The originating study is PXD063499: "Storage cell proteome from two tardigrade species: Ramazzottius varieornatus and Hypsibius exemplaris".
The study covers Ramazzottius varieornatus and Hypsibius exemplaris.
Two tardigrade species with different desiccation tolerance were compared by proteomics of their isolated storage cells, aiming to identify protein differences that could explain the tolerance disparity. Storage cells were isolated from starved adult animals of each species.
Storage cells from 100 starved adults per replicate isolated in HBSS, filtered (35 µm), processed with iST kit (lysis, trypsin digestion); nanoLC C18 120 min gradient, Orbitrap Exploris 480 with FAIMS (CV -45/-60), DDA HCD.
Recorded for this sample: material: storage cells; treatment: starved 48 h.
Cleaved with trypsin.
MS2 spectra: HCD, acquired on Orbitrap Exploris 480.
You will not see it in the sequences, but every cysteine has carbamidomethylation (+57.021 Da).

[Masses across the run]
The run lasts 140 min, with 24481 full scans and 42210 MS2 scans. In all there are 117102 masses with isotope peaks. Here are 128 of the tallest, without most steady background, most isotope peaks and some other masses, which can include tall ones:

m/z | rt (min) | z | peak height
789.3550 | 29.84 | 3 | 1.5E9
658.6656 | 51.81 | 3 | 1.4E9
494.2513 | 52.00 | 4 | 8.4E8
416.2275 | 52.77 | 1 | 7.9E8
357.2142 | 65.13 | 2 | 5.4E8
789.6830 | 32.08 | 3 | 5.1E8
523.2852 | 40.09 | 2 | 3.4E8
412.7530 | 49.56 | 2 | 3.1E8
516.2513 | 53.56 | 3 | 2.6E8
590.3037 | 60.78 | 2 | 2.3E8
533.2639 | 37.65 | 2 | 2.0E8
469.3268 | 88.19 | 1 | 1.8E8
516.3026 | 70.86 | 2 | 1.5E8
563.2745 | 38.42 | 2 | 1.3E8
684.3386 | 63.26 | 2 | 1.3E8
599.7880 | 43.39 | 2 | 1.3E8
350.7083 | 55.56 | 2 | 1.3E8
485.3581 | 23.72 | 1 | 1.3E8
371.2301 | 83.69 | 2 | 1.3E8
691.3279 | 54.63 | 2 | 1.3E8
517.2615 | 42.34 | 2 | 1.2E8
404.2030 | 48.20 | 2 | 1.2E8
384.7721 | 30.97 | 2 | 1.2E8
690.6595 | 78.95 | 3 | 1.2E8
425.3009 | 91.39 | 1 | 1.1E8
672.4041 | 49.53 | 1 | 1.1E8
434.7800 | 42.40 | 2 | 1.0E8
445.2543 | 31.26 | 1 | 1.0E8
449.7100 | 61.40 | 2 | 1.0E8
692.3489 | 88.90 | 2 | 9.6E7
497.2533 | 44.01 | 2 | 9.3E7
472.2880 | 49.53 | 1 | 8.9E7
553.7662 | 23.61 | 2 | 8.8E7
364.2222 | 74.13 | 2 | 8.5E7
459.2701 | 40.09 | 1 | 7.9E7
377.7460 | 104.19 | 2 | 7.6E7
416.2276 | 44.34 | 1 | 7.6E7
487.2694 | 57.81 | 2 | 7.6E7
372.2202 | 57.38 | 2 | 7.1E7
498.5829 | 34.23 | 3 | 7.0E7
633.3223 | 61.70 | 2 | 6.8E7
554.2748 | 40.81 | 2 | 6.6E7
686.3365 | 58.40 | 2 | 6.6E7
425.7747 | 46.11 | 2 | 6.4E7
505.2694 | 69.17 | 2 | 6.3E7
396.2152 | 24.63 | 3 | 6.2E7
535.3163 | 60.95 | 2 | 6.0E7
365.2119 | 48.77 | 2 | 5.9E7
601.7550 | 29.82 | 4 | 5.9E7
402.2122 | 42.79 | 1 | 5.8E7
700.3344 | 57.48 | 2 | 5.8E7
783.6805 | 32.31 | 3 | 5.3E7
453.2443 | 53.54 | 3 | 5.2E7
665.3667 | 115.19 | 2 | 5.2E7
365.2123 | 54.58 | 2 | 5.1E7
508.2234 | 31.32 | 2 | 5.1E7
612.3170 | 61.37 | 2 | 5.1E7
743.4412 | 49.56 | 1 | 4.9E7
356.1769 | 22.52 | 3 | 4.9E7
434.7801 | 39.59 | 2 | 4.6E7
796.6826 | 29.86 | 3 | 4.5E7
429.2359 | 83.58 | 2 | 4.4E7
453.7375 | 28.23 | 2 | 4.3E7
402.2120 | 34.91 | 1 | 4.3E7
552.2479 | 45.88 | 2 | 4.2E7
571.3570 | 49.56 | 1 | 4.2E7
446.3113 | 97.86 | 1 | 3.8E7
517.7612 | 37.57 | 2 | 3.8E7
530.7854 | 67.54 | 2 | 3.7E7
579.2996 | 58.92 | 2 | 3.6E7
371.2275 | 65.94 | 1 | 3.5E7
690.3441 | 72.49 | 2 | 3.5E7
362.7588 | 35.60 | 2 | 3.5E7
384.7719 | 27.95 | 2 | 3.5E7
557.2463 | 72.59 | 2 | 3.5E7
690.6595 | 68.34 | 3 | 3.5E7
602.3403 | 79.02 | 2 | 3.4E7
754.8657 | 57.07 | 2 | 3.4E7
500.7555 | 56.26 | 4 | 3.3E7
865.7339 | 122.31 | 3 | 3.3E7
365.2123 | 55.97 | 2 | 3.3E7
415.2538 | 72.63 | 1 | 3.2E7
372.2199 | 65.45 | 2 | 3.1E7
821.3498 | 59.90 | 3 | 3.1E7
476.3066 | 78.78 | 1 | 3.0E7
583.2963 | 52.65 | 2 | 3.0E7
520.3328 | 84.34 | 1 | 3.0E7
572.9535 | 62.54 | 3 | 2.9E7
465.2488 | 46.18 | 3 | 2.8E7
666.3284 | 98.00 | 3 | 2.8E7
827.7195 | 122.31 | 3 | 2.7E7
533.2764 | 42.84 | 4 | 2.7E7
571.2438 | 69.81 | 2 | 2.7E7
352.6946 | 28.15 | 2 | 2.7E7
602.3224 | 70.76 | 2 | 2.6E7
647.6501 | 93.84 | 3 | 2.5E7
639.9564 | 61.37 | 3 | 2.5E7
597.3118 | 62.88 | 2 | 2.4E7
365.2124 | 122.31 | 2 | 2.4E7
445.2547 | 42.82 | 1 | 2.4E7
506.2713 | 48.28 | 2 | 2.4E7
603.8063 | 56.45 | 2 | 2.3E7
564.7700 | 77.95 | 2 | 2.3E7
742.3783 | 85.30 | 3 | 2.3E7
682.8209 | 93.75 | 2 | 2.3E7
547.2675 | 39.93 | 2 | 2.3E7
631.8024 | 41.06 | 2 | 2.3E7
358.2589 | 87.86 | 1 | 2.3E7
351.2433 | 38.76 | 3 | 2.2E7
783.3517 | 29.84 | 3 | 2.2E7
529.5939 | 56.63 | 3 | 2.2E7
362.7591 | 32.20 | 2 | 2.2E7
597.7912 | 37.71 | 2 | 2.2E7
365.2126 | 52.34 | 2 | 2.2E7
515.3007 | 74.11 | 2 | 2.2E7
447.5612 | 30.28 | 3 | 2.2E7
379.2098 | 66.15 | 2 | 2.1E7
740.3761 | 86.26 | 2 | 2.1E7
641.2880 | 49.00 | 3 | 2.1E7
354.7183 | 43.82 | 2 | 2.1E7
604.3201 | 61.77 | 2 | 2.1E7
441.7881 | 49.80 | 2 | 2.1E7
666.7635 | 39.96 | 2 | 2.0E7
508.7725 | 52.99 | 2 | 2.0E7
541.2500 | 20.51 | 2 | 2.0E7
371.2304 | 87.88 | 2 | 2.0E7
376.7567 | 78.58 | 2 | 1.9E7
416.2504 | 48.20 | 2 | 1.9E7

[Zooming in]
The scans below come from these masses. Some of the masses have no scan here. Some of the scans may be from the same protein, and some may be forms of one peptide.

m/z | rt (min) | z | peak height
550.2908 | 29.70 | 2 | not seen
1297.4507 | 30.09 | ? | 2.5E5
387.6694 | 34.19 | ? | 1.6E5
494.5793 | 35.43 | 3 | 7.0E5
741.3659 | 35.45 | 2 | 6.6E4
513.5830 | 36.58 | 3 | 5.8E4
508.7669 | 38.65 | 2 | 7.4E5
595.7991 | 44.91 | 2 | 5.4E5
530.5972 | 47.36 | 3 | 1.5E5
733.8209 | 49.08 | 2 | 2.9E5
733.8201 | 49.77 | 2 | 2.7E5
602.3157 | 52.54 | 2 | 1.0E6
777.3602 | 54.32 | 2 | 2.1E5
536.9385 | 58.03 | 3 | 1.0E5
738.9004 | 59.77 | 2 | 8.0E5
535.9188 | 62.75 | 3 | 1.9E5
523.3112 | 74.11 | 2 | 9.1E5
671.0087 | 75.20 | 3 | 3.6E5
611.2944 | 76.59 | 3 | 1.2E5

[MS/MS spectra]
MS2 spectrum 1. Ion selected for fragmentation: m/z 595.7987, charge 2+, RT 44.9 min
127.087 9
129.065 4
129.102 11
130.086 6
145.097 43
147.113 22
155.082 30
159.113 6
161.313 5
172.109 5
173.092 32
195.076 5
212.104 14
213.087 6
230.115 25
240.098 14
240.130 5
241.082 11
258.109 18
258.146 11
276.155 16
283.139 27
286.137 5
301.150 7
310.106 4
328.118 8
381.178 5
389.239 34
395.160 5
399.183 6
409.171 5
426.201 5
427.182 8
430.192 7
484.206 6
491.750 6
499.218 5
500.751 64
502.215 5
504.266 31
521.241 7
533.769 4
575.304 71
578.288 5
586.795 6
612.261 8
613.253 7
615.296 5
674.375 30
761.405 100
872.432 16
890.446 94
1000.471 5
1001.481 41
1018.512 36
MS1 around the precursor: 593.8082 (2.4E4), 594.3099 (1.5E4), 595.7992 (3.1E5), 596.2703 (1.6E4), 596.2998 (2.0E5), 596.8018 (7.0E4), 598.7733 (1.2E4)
Labelled peaks:
ion	m/z
y1-H2O	129.102
y1-NH3	130.086
a2	145.097
y1	147.113
b2-H2O	155.082
b2	173.092
int. TQ-H2O	212.104
int. TQ	230.115
int. QE-H2O	240.098
int. QE	258.109
y2-H2O	258.146
y2	276.155
b3-H2O	283.139
b3	301.150
y3	389.239
b4	430.192
b5-H2O	499.218
y9-H2O++	500.751
y4	504.266
y5	575.304
precursor-H2O++	586.795
y6	674.375
y7	761.405
y8-H2O	872.432
y8	890.446
y9-NH3	1001.481
y9	1018.512
Interpretation: ATQESVADLEK [99%]
Protein: a variant or close relative of Myosin heavy chain, muscle (BV898_01897, A0A1W0X9Z6)

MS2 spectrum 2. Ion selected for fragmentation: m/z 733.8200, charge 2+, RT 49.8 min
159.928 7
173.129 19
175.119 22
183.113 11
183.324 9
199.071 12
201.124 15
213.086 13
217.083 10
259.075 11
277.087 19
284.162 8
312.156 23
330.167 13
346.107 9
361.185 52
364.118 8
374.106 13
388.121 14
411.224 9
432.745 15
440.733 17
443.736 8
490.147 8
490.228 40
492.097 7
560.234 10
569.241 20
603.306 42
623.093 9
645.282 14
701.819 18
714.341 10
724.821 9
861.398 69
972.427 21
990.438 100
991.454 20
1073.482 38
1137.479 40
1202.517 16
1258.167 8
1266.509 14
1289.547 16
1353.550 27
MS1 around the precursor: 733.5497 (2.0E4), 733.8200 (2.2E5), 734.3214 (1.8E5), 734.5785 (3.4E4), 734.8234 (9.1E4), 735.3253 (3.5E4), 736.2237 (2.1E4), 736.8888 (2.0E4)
Labelled peaks:
ion	m/z
a2	173.129
y1	175.119
b2-H2O	183.113
int. SE-H2O	199.071
b2	201.124
int. SE	217.083
int. EM(+15.99)-H2O	259.075
int. EM(+15.99)	277.087
b3-H2O	312.156
b3	330.167
int. SEM(+15.99)-H2O	346.107
y3	361.185
int. SEM(+15.99)	364.118
y4	490.228
y9-H2O++	560.234
y9++	569.241
y5	603.306
precursor-CH4SO++	701.819
y6-H2O	714.341
precursor-H2O++	724.821
y7	861.398
y8-H2O	972.427
y8	990.438
y9-CH4SO	1073.482
y9	1137.479
y10-CH4SO	1202.517
y10	1266.509
y11-CH4SO	1289.547
y11	1353.550
Interpretation: LSEM(+15.99)EEELEGER [99%]
Protein: a variant or close relative of Myosin heavy chain, muscle (BV898_01897, A0A1W0X9Z6)

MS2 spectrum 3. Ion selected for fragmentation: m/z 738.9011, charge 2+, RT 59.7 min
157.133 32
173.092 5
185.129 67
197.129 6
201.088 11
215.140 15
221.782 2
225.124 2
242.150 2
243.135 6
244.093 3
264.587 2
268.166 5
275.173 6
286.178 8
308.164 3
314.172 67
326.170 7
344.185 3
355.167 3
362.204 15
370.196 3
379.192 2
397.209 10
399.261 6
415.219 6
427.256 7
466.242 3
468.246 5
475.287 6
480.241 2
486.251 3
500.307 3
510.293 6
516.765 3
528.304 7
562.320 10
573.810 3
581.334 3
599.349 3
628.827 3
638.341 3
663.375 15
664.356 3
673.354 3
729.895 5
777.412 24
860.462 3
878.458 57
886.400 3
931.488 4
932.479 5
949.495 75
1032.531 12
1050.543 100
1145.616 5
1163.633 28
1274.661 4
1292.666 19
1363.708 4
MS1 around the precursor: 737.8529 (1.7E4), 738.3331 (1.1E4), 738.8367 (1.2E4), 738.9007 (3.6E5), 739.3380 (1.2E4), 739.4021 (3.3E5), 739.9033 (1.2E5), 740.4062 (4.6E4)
Labelled peaks:
ion	m/z
a2	157.133
int. TA	173.092
b2	185.129
int. LT-H2O	197.129
int. AE	201.088
int. LT	215.140
int. EL-H2O	225.124
int. EL	243.135
y3	275.173
a3	286.178
b3	314.172
int. ELT-H2O	326.170
int. ELT	344.185
y4	362.204
a4	399.261
int. AELT	415.219
b4	427.256
y10-H2O++	466.242
y5	475.287
a5	500.307
b5-H2O	510.293
b5	528.304
y6	562.320
y12-NH3++	573.810
b6-H2O	581.334
y7	663.375
y14-H2O++	673.354
precursor-H2O++	729.895
y8	777.412
y9	878.458
y10-H2O	931.488
y10	949.495
y11-H2O	1032.531
y11	1050.543
y12-H2O	1145.616
y12	1163.633
y13-H2O	1274.661
y13	1292.666
y14	1363.708
Interpretation: LAELTATNTSLSGAK [99%]
Protein: a variant or close relative of Myosin heavy chain, muscle (BV898_01897, A0A1W0X9Z6)

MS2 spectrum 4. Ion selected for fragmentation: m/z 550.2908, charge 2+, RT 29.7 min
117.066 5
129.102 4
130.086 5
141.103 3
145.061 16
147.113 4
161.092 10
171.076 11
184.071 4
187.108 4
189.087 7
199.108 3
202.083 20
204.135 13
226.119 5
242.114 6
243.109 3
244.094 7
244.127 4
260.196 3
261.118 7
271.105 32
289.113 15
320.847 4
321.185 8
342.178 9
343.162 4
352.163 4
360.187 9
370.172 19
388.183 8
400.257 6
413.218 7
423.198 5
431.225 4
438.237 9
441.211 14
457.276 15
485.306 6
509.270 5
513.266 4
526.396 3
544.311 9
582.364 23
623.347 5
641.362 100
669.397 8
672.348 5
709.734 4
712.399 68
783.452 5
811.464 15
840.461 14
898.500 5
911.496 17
Labelled peaks:
ion	m/z
a2	117.066
y1-H2O	129.102
y1-NH3	130.086
b2	145.061
y1	147.113
b3-H2O	184.071
y2-NH3	187.108
b3	202.083
y2	204.135
int. GSV-H2O	226.119
int. PSG	242.114
int. GSV	244.127
a4	261.118
b4-H2O	271.105
b4	289.113
y7++	321.185
a5	360.187
b5-H2O	370.172
b5	388.183
y4	400.257
int. PSGPV	438.237
b6-H2O	441.211
y5	457.276
y6	544.311
y7-H2O	623.347
y7	641.362
y8	712.399
y9	811.464
y10	898.500
Interpretation: SGGSVAPSGPVGK [99%]
Protein: a variant or close relative of Myosin heavy chain, muscle (BV898_01897, A0A1W0X9Z6)

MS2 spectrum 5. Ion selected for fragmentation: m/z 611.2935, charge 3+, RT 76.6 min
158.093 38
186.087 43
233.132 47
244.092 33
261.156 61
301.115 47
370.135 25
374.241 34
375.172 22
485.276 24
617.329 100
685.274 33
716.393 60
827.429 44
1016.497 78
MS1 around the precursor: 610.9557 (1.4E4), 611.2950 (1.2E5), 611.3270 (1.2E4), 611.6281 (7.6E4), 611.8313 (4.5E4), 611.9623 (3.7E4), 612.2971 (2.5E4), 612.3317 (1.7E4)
Labelled peaks:
ion	m/z
a2	158.093
b2	186.087
int. DQ	244.092
y2	261.156
b3	301.115
b4-H2O	370.135
y3	374.241
y4-NH3	485.276
y5	617.329
b7-H2O	685.274
y6	716.393
y7-NH3	827.429
y9	1016.497
Interpretation: NADSVSELGDQVDQLNK [90%]
Protein: a variant or close relative of Myosin heavy chain, muscle (BV898_01897, A0A1W0X9Z6)

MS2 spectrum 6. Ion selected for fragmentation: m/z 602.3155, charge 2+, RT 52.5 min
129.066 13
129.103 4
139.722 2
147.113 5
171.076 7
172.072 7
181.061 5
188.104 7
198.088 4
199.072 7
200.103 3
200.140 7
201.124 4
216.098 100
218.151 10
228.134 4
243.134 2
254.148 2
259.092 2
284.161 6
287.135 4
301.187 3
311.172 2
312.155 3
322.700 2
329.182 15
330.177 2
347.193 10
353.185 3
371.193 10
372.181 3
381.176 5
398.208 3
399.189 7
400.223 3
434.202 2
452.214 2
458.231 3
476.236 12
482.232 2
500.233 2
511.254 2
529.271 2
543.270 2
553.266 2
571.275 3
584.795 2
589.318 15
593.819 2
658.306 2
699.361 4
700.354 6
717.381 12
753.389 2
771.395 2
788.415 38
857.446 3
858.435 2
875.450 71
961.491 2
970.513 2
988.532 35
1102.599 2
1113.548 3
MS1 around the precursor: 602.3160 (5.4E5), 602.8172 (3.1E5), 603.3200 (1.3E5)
Labelled peaks:
ion	m/z
y1-H2O	129.103
y1	147.113
a2	188.104
b2-H2O	198.088
b2-NH3	199.072
int. AQ	200.103
y2-H2O	200.140
y2-NH3	201.124
b2	216.098
y2	218.151
int. NL	228.134
int. LE	243.134
int. EE	259.092
int. SAQ	287.135
a3	301.187
b3-H2O	311.172
b3-NH3	312.155
b3	329.182
y3	347.193
int. QLE-H2O	353.185
int. QLE	371.193
b4-H2O	398.208
b4-NH3	399.189
int. LSAQ	400.223
y4	476.236
int. QLEE	500.233
y5	589.318
y6-H2O	699.361
y6-NH3	700.354
y6	717.381
y7-NH3	771.395
y7	788.415
b8	857.446
y8	875.450
y9-H2O	970.513
y9	988.532
Interpretation: TNLSAQLEEAK [99%]
Protein: a variant or close relative of Myosin heavy chain, muscle (BV898_01897, A0A1W0X9Z6)

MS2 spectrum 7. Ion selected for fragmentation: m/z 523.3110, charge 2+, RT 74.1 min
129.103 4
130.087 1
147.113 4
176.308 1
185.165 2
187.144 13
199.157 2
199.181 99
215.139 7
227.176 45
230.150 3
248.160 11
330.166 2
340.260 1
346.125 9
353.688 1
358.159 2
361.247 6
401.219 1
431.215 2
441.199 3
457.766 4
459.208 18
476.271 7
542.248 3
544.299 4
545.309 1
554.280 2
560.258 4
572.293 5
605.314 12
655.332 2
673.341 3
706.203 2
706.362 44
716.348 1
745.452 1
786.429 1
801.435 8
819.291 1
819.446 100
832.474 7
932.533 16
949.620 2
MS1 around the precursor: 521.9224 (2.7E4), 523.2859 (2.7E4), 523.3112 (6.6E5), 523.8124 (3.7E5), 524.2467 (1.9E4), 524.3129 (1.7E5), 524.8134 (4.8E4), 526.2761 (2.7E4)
Labelled peaks:
ion	m/z
y1-H2O	129.103
y1-NH3	130.087
y1	147.113
int. LT-CO	187.144
a2	199.181
int. LT	215.139
b2	227.176
y2-H2O	230.150
y2	248.160
int. DIT	330.166
b3	340.260
int. TED	346.125
y6++	353.688
int. EDI	358.159
y3	361.247
y7-H2O++	401.219
y8-H2O++	457.766
int. LTED	459.208
y4	476.271
y5	605.314
y6	706.362
y7-H2O	801.435
y7	819.446
y8	932.533
Interpretation: LLLTEDITK [99%]
Protein: a variant or close relative of Myosin heavy chain, muscle (BV898_01897, A0A1W0X9Z6)

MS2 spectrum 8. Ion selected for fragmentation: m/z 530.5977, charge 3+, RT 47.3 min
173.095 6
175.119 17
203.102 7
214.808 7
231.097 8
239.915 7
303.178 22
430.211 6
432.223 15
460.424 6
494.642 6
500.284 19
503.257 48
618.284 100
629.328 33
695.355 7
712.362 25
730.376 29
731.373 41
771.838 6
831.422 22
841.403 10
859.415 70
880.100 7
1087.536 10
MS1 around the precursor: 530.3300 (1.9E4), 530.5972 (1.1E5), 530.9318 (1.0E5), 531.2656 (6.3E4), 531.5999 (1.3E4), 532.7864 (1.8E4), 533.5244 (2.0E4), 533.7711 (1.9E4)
Labelled peaks:
ion	m/z
y1	175.119
int. ET-CO	203.102
int. ET	231.097
y2	303.178
b7++	430.211
y3	432.223
b4	500.284
y4	503.257
y5	618.284
b5	629.328
b6-H2O	712.362
b6	730.376
y6	731.373
a7	831.422
b7-H2O	841.403
b7	859.415
b9	1087.536
Interpretation: TRELETELDAEQR [99%]
Protein: a variant or close relative of Myosin heavy chain, muscle (BV898_01897, A0A1W0X9Z6)

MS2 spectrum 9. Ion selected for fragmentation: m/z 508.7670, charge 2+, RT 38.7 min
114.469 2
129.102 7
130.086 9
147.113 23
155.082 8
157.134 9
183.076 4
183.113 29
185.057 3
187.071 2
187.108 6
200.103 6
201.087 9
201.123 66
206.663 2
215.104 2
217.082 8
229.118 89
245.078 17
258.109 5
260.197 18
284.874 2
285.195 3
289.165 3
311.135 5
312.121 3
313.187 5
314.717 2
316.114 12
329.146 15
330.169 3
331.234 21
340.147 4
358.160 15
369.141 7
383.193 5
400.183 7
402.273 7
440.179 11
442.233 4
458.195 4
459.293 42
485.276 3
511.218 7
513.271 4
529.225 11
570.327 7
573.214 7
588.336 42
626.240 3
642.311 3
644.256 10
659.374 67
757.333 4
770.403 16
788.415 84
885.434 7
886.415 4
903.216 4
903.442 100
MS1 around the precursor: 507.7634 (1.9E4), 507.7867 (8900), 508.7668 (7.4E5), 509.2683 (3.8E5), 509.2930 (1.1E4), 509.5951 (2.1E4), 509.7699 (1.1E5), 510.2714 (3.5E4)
Labelled peaks:
ion	m/z
y1-H2O	129.102
y1-NH3	130.086
y1	147.113
int. EA-H2O	183.076
int. EG	187.071
int. GAA	200.103
int. EA	201.087
a2	201.123
int. DE-CO	217.082
b2	229.118
int. DE	245.078
int. AEG	258.109
y2	260.197
int. GAAI	313.187
int. DEA	316.114
int. AEGA	329.146
a3	330.169
y3	331.234
b3-H2O	340.147
b3	358.160
y4	402.273
y5	459.293
y6-H2O	570.327
y6	588.336
y7	659.374
b8	757.333
y8-H2O	770.403
y8	788.415
y9-H2O	885.434
y9-NH3	886.415
y9	903.442
Interpretation: LDEAEGAAIK [99%]
Protein: a variant or close relative of Myosin heavy chain, muscle (BV898_01897, A0A1W0X9Z6)

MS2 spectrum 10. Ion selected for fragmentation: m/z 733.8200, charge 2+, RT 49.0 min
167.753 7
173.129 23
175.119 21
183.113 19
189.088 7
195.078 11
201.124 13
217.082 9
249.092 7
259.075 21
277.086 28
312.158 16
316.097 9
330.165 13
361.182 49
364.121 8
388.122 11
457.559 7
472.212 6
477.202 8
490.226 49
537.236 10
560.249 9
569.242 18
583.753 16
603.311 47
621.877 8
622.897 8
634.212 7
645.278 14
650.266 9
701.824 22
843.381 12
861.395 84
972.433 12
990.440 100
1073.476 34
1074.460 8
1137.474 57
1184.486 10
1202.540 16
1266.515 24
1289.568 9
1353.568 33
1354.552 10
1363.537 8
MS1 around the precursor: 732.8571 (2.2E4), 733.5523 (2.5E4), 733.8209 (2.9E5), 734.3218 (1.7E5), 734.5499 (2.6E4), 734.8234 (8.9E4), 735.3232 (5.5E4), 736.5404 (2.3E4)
Same precursor as scan 2. The peaks in common include scan 2's y3, y4, y5, y7, y8, y9, y9++ and y10.
Labelled peaks:
ion	m/z
a2	173.129
y1	175.119
b2-H2O	183.113
int. SE-CO	189.088
b2	201.124
int. SE	217.082
int. EM(+15.99)-CO	249.092
int. EM(+15.99)-H2O	259.075
int. EM(+15.99)	277.086
b3-H2O	312.158
b3	330.165
y3	361.182
y4-H2O	472.212
b4	477.202
y4	490.226
y9++	569.242
y5	603.311
precursor-CH4SO++	701.824
y7-H2O	843.381
y7	861.395
y8-H2O	972.433
y8	990.440
y9-CH4SO	1073.476
y9	1137.474
y10	1266.515
Interpretation: LSEM(+15.99)EEELEGER [99%]
Protein: a variant or close relative of Myosin heavy chain, muscle (BV898_01897, A0A1W0X9Z6)

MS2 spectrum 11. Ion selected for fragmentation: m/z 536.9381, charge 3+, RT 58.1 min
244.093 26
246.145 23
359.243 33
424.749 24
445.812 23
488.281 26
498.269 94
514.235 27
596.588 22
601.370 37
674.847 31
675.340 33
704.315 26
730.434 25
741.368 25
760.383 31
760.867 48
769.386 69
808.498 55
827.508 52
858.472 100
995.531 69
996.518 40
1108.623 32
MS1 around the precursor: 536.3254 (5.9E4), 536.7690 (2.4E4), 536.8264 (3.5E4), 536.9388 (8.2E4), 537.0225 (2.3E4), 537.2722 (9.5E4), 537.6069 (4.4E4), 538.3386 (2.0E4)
Labelled peaks:
ion	m/z
int. NE	244.093
y3	359.243
y4	488.281
y8++	498.269
y5	601.370
y11-H2O++	674.847
y11-NH3++	675.340
y13-H2O++	760.383
y13-NH3++	760.867
y13++	769.386
y7	858.472
y8	995.531
y9	1108.623
Interpretation: AGNEEIHEQIEALR [99%]
Protein: a variant or close relative of Myosin heavy chain, muscle (BV898_01897, A0A1W0X9Z6)

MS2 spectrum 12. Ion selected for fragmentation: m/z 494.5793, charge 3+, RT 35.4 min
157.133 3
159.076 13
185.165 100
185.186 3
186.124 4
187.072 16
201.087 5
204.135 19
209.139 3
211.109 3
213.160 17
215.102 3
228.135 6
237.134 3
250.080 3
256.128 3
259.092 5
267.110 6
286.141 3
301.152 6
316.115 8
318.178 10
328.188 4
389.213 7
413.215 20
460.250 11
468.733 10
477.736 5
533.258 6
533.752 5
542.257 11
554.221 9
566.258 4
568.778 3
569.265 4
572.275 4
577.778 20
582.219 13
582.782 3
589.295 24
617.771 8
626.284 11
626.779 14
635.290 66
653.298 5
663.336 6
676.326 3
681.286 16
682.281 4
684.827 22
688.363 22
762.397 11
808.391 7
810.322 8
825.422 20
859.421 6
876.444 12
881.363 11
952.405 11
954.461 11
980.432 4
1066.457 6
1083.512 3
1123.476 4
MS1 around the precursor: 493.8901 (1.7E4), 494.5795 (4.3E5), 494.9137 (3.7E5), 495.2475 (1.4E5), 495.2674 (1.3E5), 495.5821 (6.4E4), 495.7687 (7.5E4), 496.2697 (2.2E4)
Labelled peaks:
ion	m/z
int. DA-CO	159.076
a2	185.165
y2-H2O	186.124
int. DA	187.072
int. AE	201.087
y2	204.135
int. HV-CO	209.139
b2	213.160
int. VD	215.102
int. HV	237.134
int. EE	259.092
int. EH	267.110
int. VDA	286.141
y3-NH3	301.152
int. DAE	316.115
y3	318.178
b3	328.188
y4	389.213
y8++	413.215
y5	460.250
y9-H2O++	468.733
y9++	477.736
y10-H2O++	533.258
y10-NH3++	533.752
y10++	542.257
y11-H2O++	568.778
y11-NH3++	569.265
y6-NH3	572.275
y11++	577.778
b11++	582.782
y6	589.295
y12-H2O++	626.284
y12-NH3++	626.779
y12++	635.290
y13++	684.827
y7	688.363
y8-NH3	808.391
y8	825.422
y9	954.461
y10	1083.512
Interpretation: LVDAEEHVEAANGK [99%]
Protein: a variant or close relative of Myosin heavy chain, muscle (BV898_01897, A0A1W0X9Z6)

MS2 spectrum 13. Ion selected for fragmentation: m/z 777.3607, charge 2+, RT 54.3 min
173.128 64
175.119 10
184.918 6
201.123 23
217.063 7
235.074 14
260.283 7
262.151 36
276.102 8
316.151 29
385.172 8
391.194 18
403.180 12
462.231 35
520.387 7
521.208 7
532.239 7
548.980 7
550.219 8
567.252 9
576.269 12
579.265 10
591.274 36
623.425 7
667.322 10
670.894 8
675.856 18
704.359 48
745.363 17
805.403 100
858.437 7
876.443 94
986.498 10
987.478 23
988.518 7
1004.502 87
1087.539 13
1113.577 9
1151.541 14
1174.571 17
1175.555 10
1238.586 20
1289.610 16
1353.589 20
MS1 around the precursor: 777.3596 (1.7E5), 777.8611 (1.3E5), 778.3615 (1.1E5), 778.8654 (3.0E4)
Labelled peaks:
ion	m/z
a2	173.128
y1	175.119
b2	201.123
int. SM(+15.99)-H2O	217.063
int. SM(+15.99)	235.074
y2	262.151
int. M(+15.99)Q	276.102
b3	316.151
b4-H2O	385.172
y3	391.194
b4	403.180
y4	462.231
b5	550.219
y10++	576.269
y5	591.274
y6	704.359
precursor-CH4SO++	745.363
y7	805.403
y8-H2O	858.437
y8	876.443
y9-H2O	986.498
y9-NH3	987.478
y9	1004.502
y10-CH4SO	1087.539
y10	1151.541
y11-CH4SO	1174.571
y12	1353.589
Interpretation: SLDSM(+15.99)QATLEAESR [99%]
Protein: a variant or close relative of Myosin heavy chain, muscle (BV898_01897, A0A1W0X9Z6)

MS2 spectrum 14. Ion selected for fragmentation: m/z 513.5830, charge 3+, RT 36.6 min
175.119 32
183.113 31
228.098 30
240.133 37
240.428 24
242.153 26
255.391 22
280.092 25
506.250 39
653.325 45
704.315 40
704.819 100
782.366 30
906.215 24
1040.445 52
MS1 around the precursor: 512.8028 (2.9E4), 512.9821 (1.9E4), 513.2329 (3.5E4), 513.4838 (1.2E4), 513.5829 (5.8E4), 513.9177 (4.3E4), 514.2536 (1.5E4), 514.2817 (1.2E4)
Labelled peaks:
ion	m/z
y1	175.119
b2	242.153
y4	506.250
y5	653.325
y11-H2O++	704.315
y11-NH3++	704.819
y6	782.366
y8	1040.445
Interpretation: IQEKEEEFETTR [98%]
Protein: a variant or close relative of Myosin heavy chain, muscle (BV898_01897, A0A1W0X9Z6)

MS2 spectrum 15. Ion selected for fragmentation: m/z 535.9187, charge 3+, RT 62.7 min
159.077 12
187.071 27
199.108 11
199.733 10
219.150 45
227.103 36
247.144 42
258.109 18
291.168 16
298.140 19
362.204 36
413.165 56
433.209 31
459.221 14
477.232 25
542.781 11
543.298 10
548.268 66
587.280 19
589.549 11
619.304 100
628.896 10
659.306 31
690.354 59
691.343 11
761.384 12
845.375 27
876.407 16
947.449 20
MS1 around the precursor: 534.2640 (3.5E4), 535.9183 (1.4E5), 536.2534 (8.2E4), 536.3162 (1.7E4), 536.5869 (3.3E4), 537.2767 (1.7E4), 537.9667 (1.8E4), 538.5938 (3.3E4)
Labelled peaks:
ion	m/z
int. AD-CO	159.077
int. AD	187.071
int. PE-CO	199.108
a2	219.150
int. PE	227.103
b2	247.144
int. ADA	258.109
y3	291.168
int. PEA	298.140
y4	362.204
int. ADPE	413.165
b4	433.209
y5-H2O	459.221
y5	477.232
y6	548.268
y13++	587.280
y7	619.304
b6	659.306
y8	690.354
y9	761.384
b8	845.375
y10	876.407
y11	947.449
Interpretation: VFADPEADAAAADAGSK [99%]
Protein: a variant or close relative of Myosin heavy chain, muscle (BV898_01897, A0A1W0X9Z6)

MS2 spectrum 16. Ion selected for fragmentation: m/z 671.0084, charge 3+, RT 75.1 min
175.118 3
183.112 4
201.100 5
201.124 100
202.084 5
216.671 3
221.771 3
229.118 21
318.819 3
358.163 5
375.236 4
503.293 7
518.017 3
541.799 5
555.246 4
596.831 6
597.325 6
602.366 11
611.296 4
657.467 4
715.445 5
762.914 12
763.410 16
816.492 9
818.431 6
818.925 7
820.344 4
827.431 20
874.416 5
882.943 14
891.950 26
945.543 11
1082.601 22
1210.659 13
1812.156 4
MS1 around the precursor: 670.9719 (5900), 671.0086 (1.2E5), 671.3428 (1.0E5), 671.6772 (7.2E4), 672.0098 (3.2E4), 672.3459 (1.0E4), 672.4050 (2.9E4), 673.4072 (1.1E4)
Labelled peaks:
ion	m/z
y1	175.118
a2	201.124
int. SN	202.084
b2	229.118
b3	358.163
y3	375.236
y4	503.293
y9++	541.799
y10-H2O++	596.831
y10-NH3++	597.325
y5	602.366
y6	715.445
y13++	762.914
y13++ iso1	763.410
y7	816.492
y14-H2O++	818.431
y14-NH3++	818.925
y14++	827.431
y15-H2O++	882.943
y15++	891.950
y8	945.543
y9	1082.601
y10	1210.659
Interpretation: DLEESNIQHETIVQSLR [99%]
Protein: a variant or close relative of Myosin heavy chain, muscle (BV898_01897, A0A1W0X9Z6)

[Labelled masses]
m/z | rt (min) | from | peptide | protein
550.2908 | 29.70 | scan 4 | SGGSVAPSGPVGK | a variant or close relative of Myosin heavy chain, muscle (A0A1W0X9Z6)
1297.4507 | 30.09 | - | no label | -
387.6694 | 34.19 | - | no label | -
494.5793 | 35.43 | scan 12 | LVDAEEHVEAANGK | a variant or close relative of Myosin heavy chain, muscle (A0A1W0X9Z6)
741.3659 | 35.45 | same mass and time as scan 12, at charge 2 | LVDAEEHVEAANGK | a variant or close relative of Myosin heavy chain, muscle (A0A1W0X9Z6)
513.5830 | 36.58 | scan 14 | IQEKEEEFETTR | a variant or close relative of Myosin heavy chain, muscle (A0A1W0X9Z6)
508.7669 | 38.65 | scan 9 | LDEAEGAAIK | a variant or close relative of Myosin heavy chain, muscle (A0A1W0X9Z6)
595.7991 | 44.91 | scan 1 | ATQESVADLEK | a variant or close relative of Myosin heavy chain, muscle (A0A1W0X9Z6)
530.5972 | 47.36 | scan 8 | TRELETELDAEQR | a variant or close relative of Myosin heavy chain, muscle (A0A1W0X9Z6)
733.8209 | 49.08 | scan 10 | LSEM(+15.99)EEELEGER | a variant or close relative of Myosin heavy chain, muscle (A0A1W0X9Z6)
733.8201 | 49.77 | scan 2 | LSEM(+15.99)EEELEGER | a variant or close relative of Myosin heavy chain, muscle (A0A1W0X9Z6)
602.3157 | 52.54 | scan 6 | TNLSAQLEEAK | a variant or close relative of Myosin heavy chain, muscle (A0A1W0X9Z6)
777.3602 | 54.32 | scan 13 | SLDSM(+15.99)QATLEAESR | a variant or close relative of Myosin heavy chain, muscle (A0A1W0X9Z6)
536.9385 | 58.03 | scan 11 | AGNEEIHEQIEALR | a variant or close relative of Myosin heavy chain, muscle (A0A1W0X9Z6)
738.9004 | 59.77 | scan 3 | LAELTATNTSLSGAK | a variant or close relative of Myosin heavy chain, muscle (A0A1W0X9Z6)
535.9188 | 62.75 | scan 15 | VFADPEADAAAADAGSK | a variant or close relative of Myosin heavy chain, muscle (A0A1W0X9Z6)
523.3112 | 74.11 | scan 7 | LLLTEDITK | a variant or close relative of Myosin heavy chain, muscle (A0A1W0X9Z6)
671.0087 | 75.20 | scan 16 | DLEESNIQHETIVQSLR | a variant or close relative of Myosin heavy chain, muscle (A0A1W0X9Z6)
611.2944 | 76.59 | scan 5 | NADSVSELGDQVDQLNK | a variant or close relative of Myosin heavy chain, muscle (A0A1W0X9Z6)

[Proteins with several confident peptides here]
- Scans 1, 2, 3, 4, 5, 6, 7, 8, 9, 10, 11, 12, 13, 14, 15 and 16: 15 peptides of Myosin heavy chain, muscle (BV898_01897, A0A1W0X9Z6) or of its close relatives.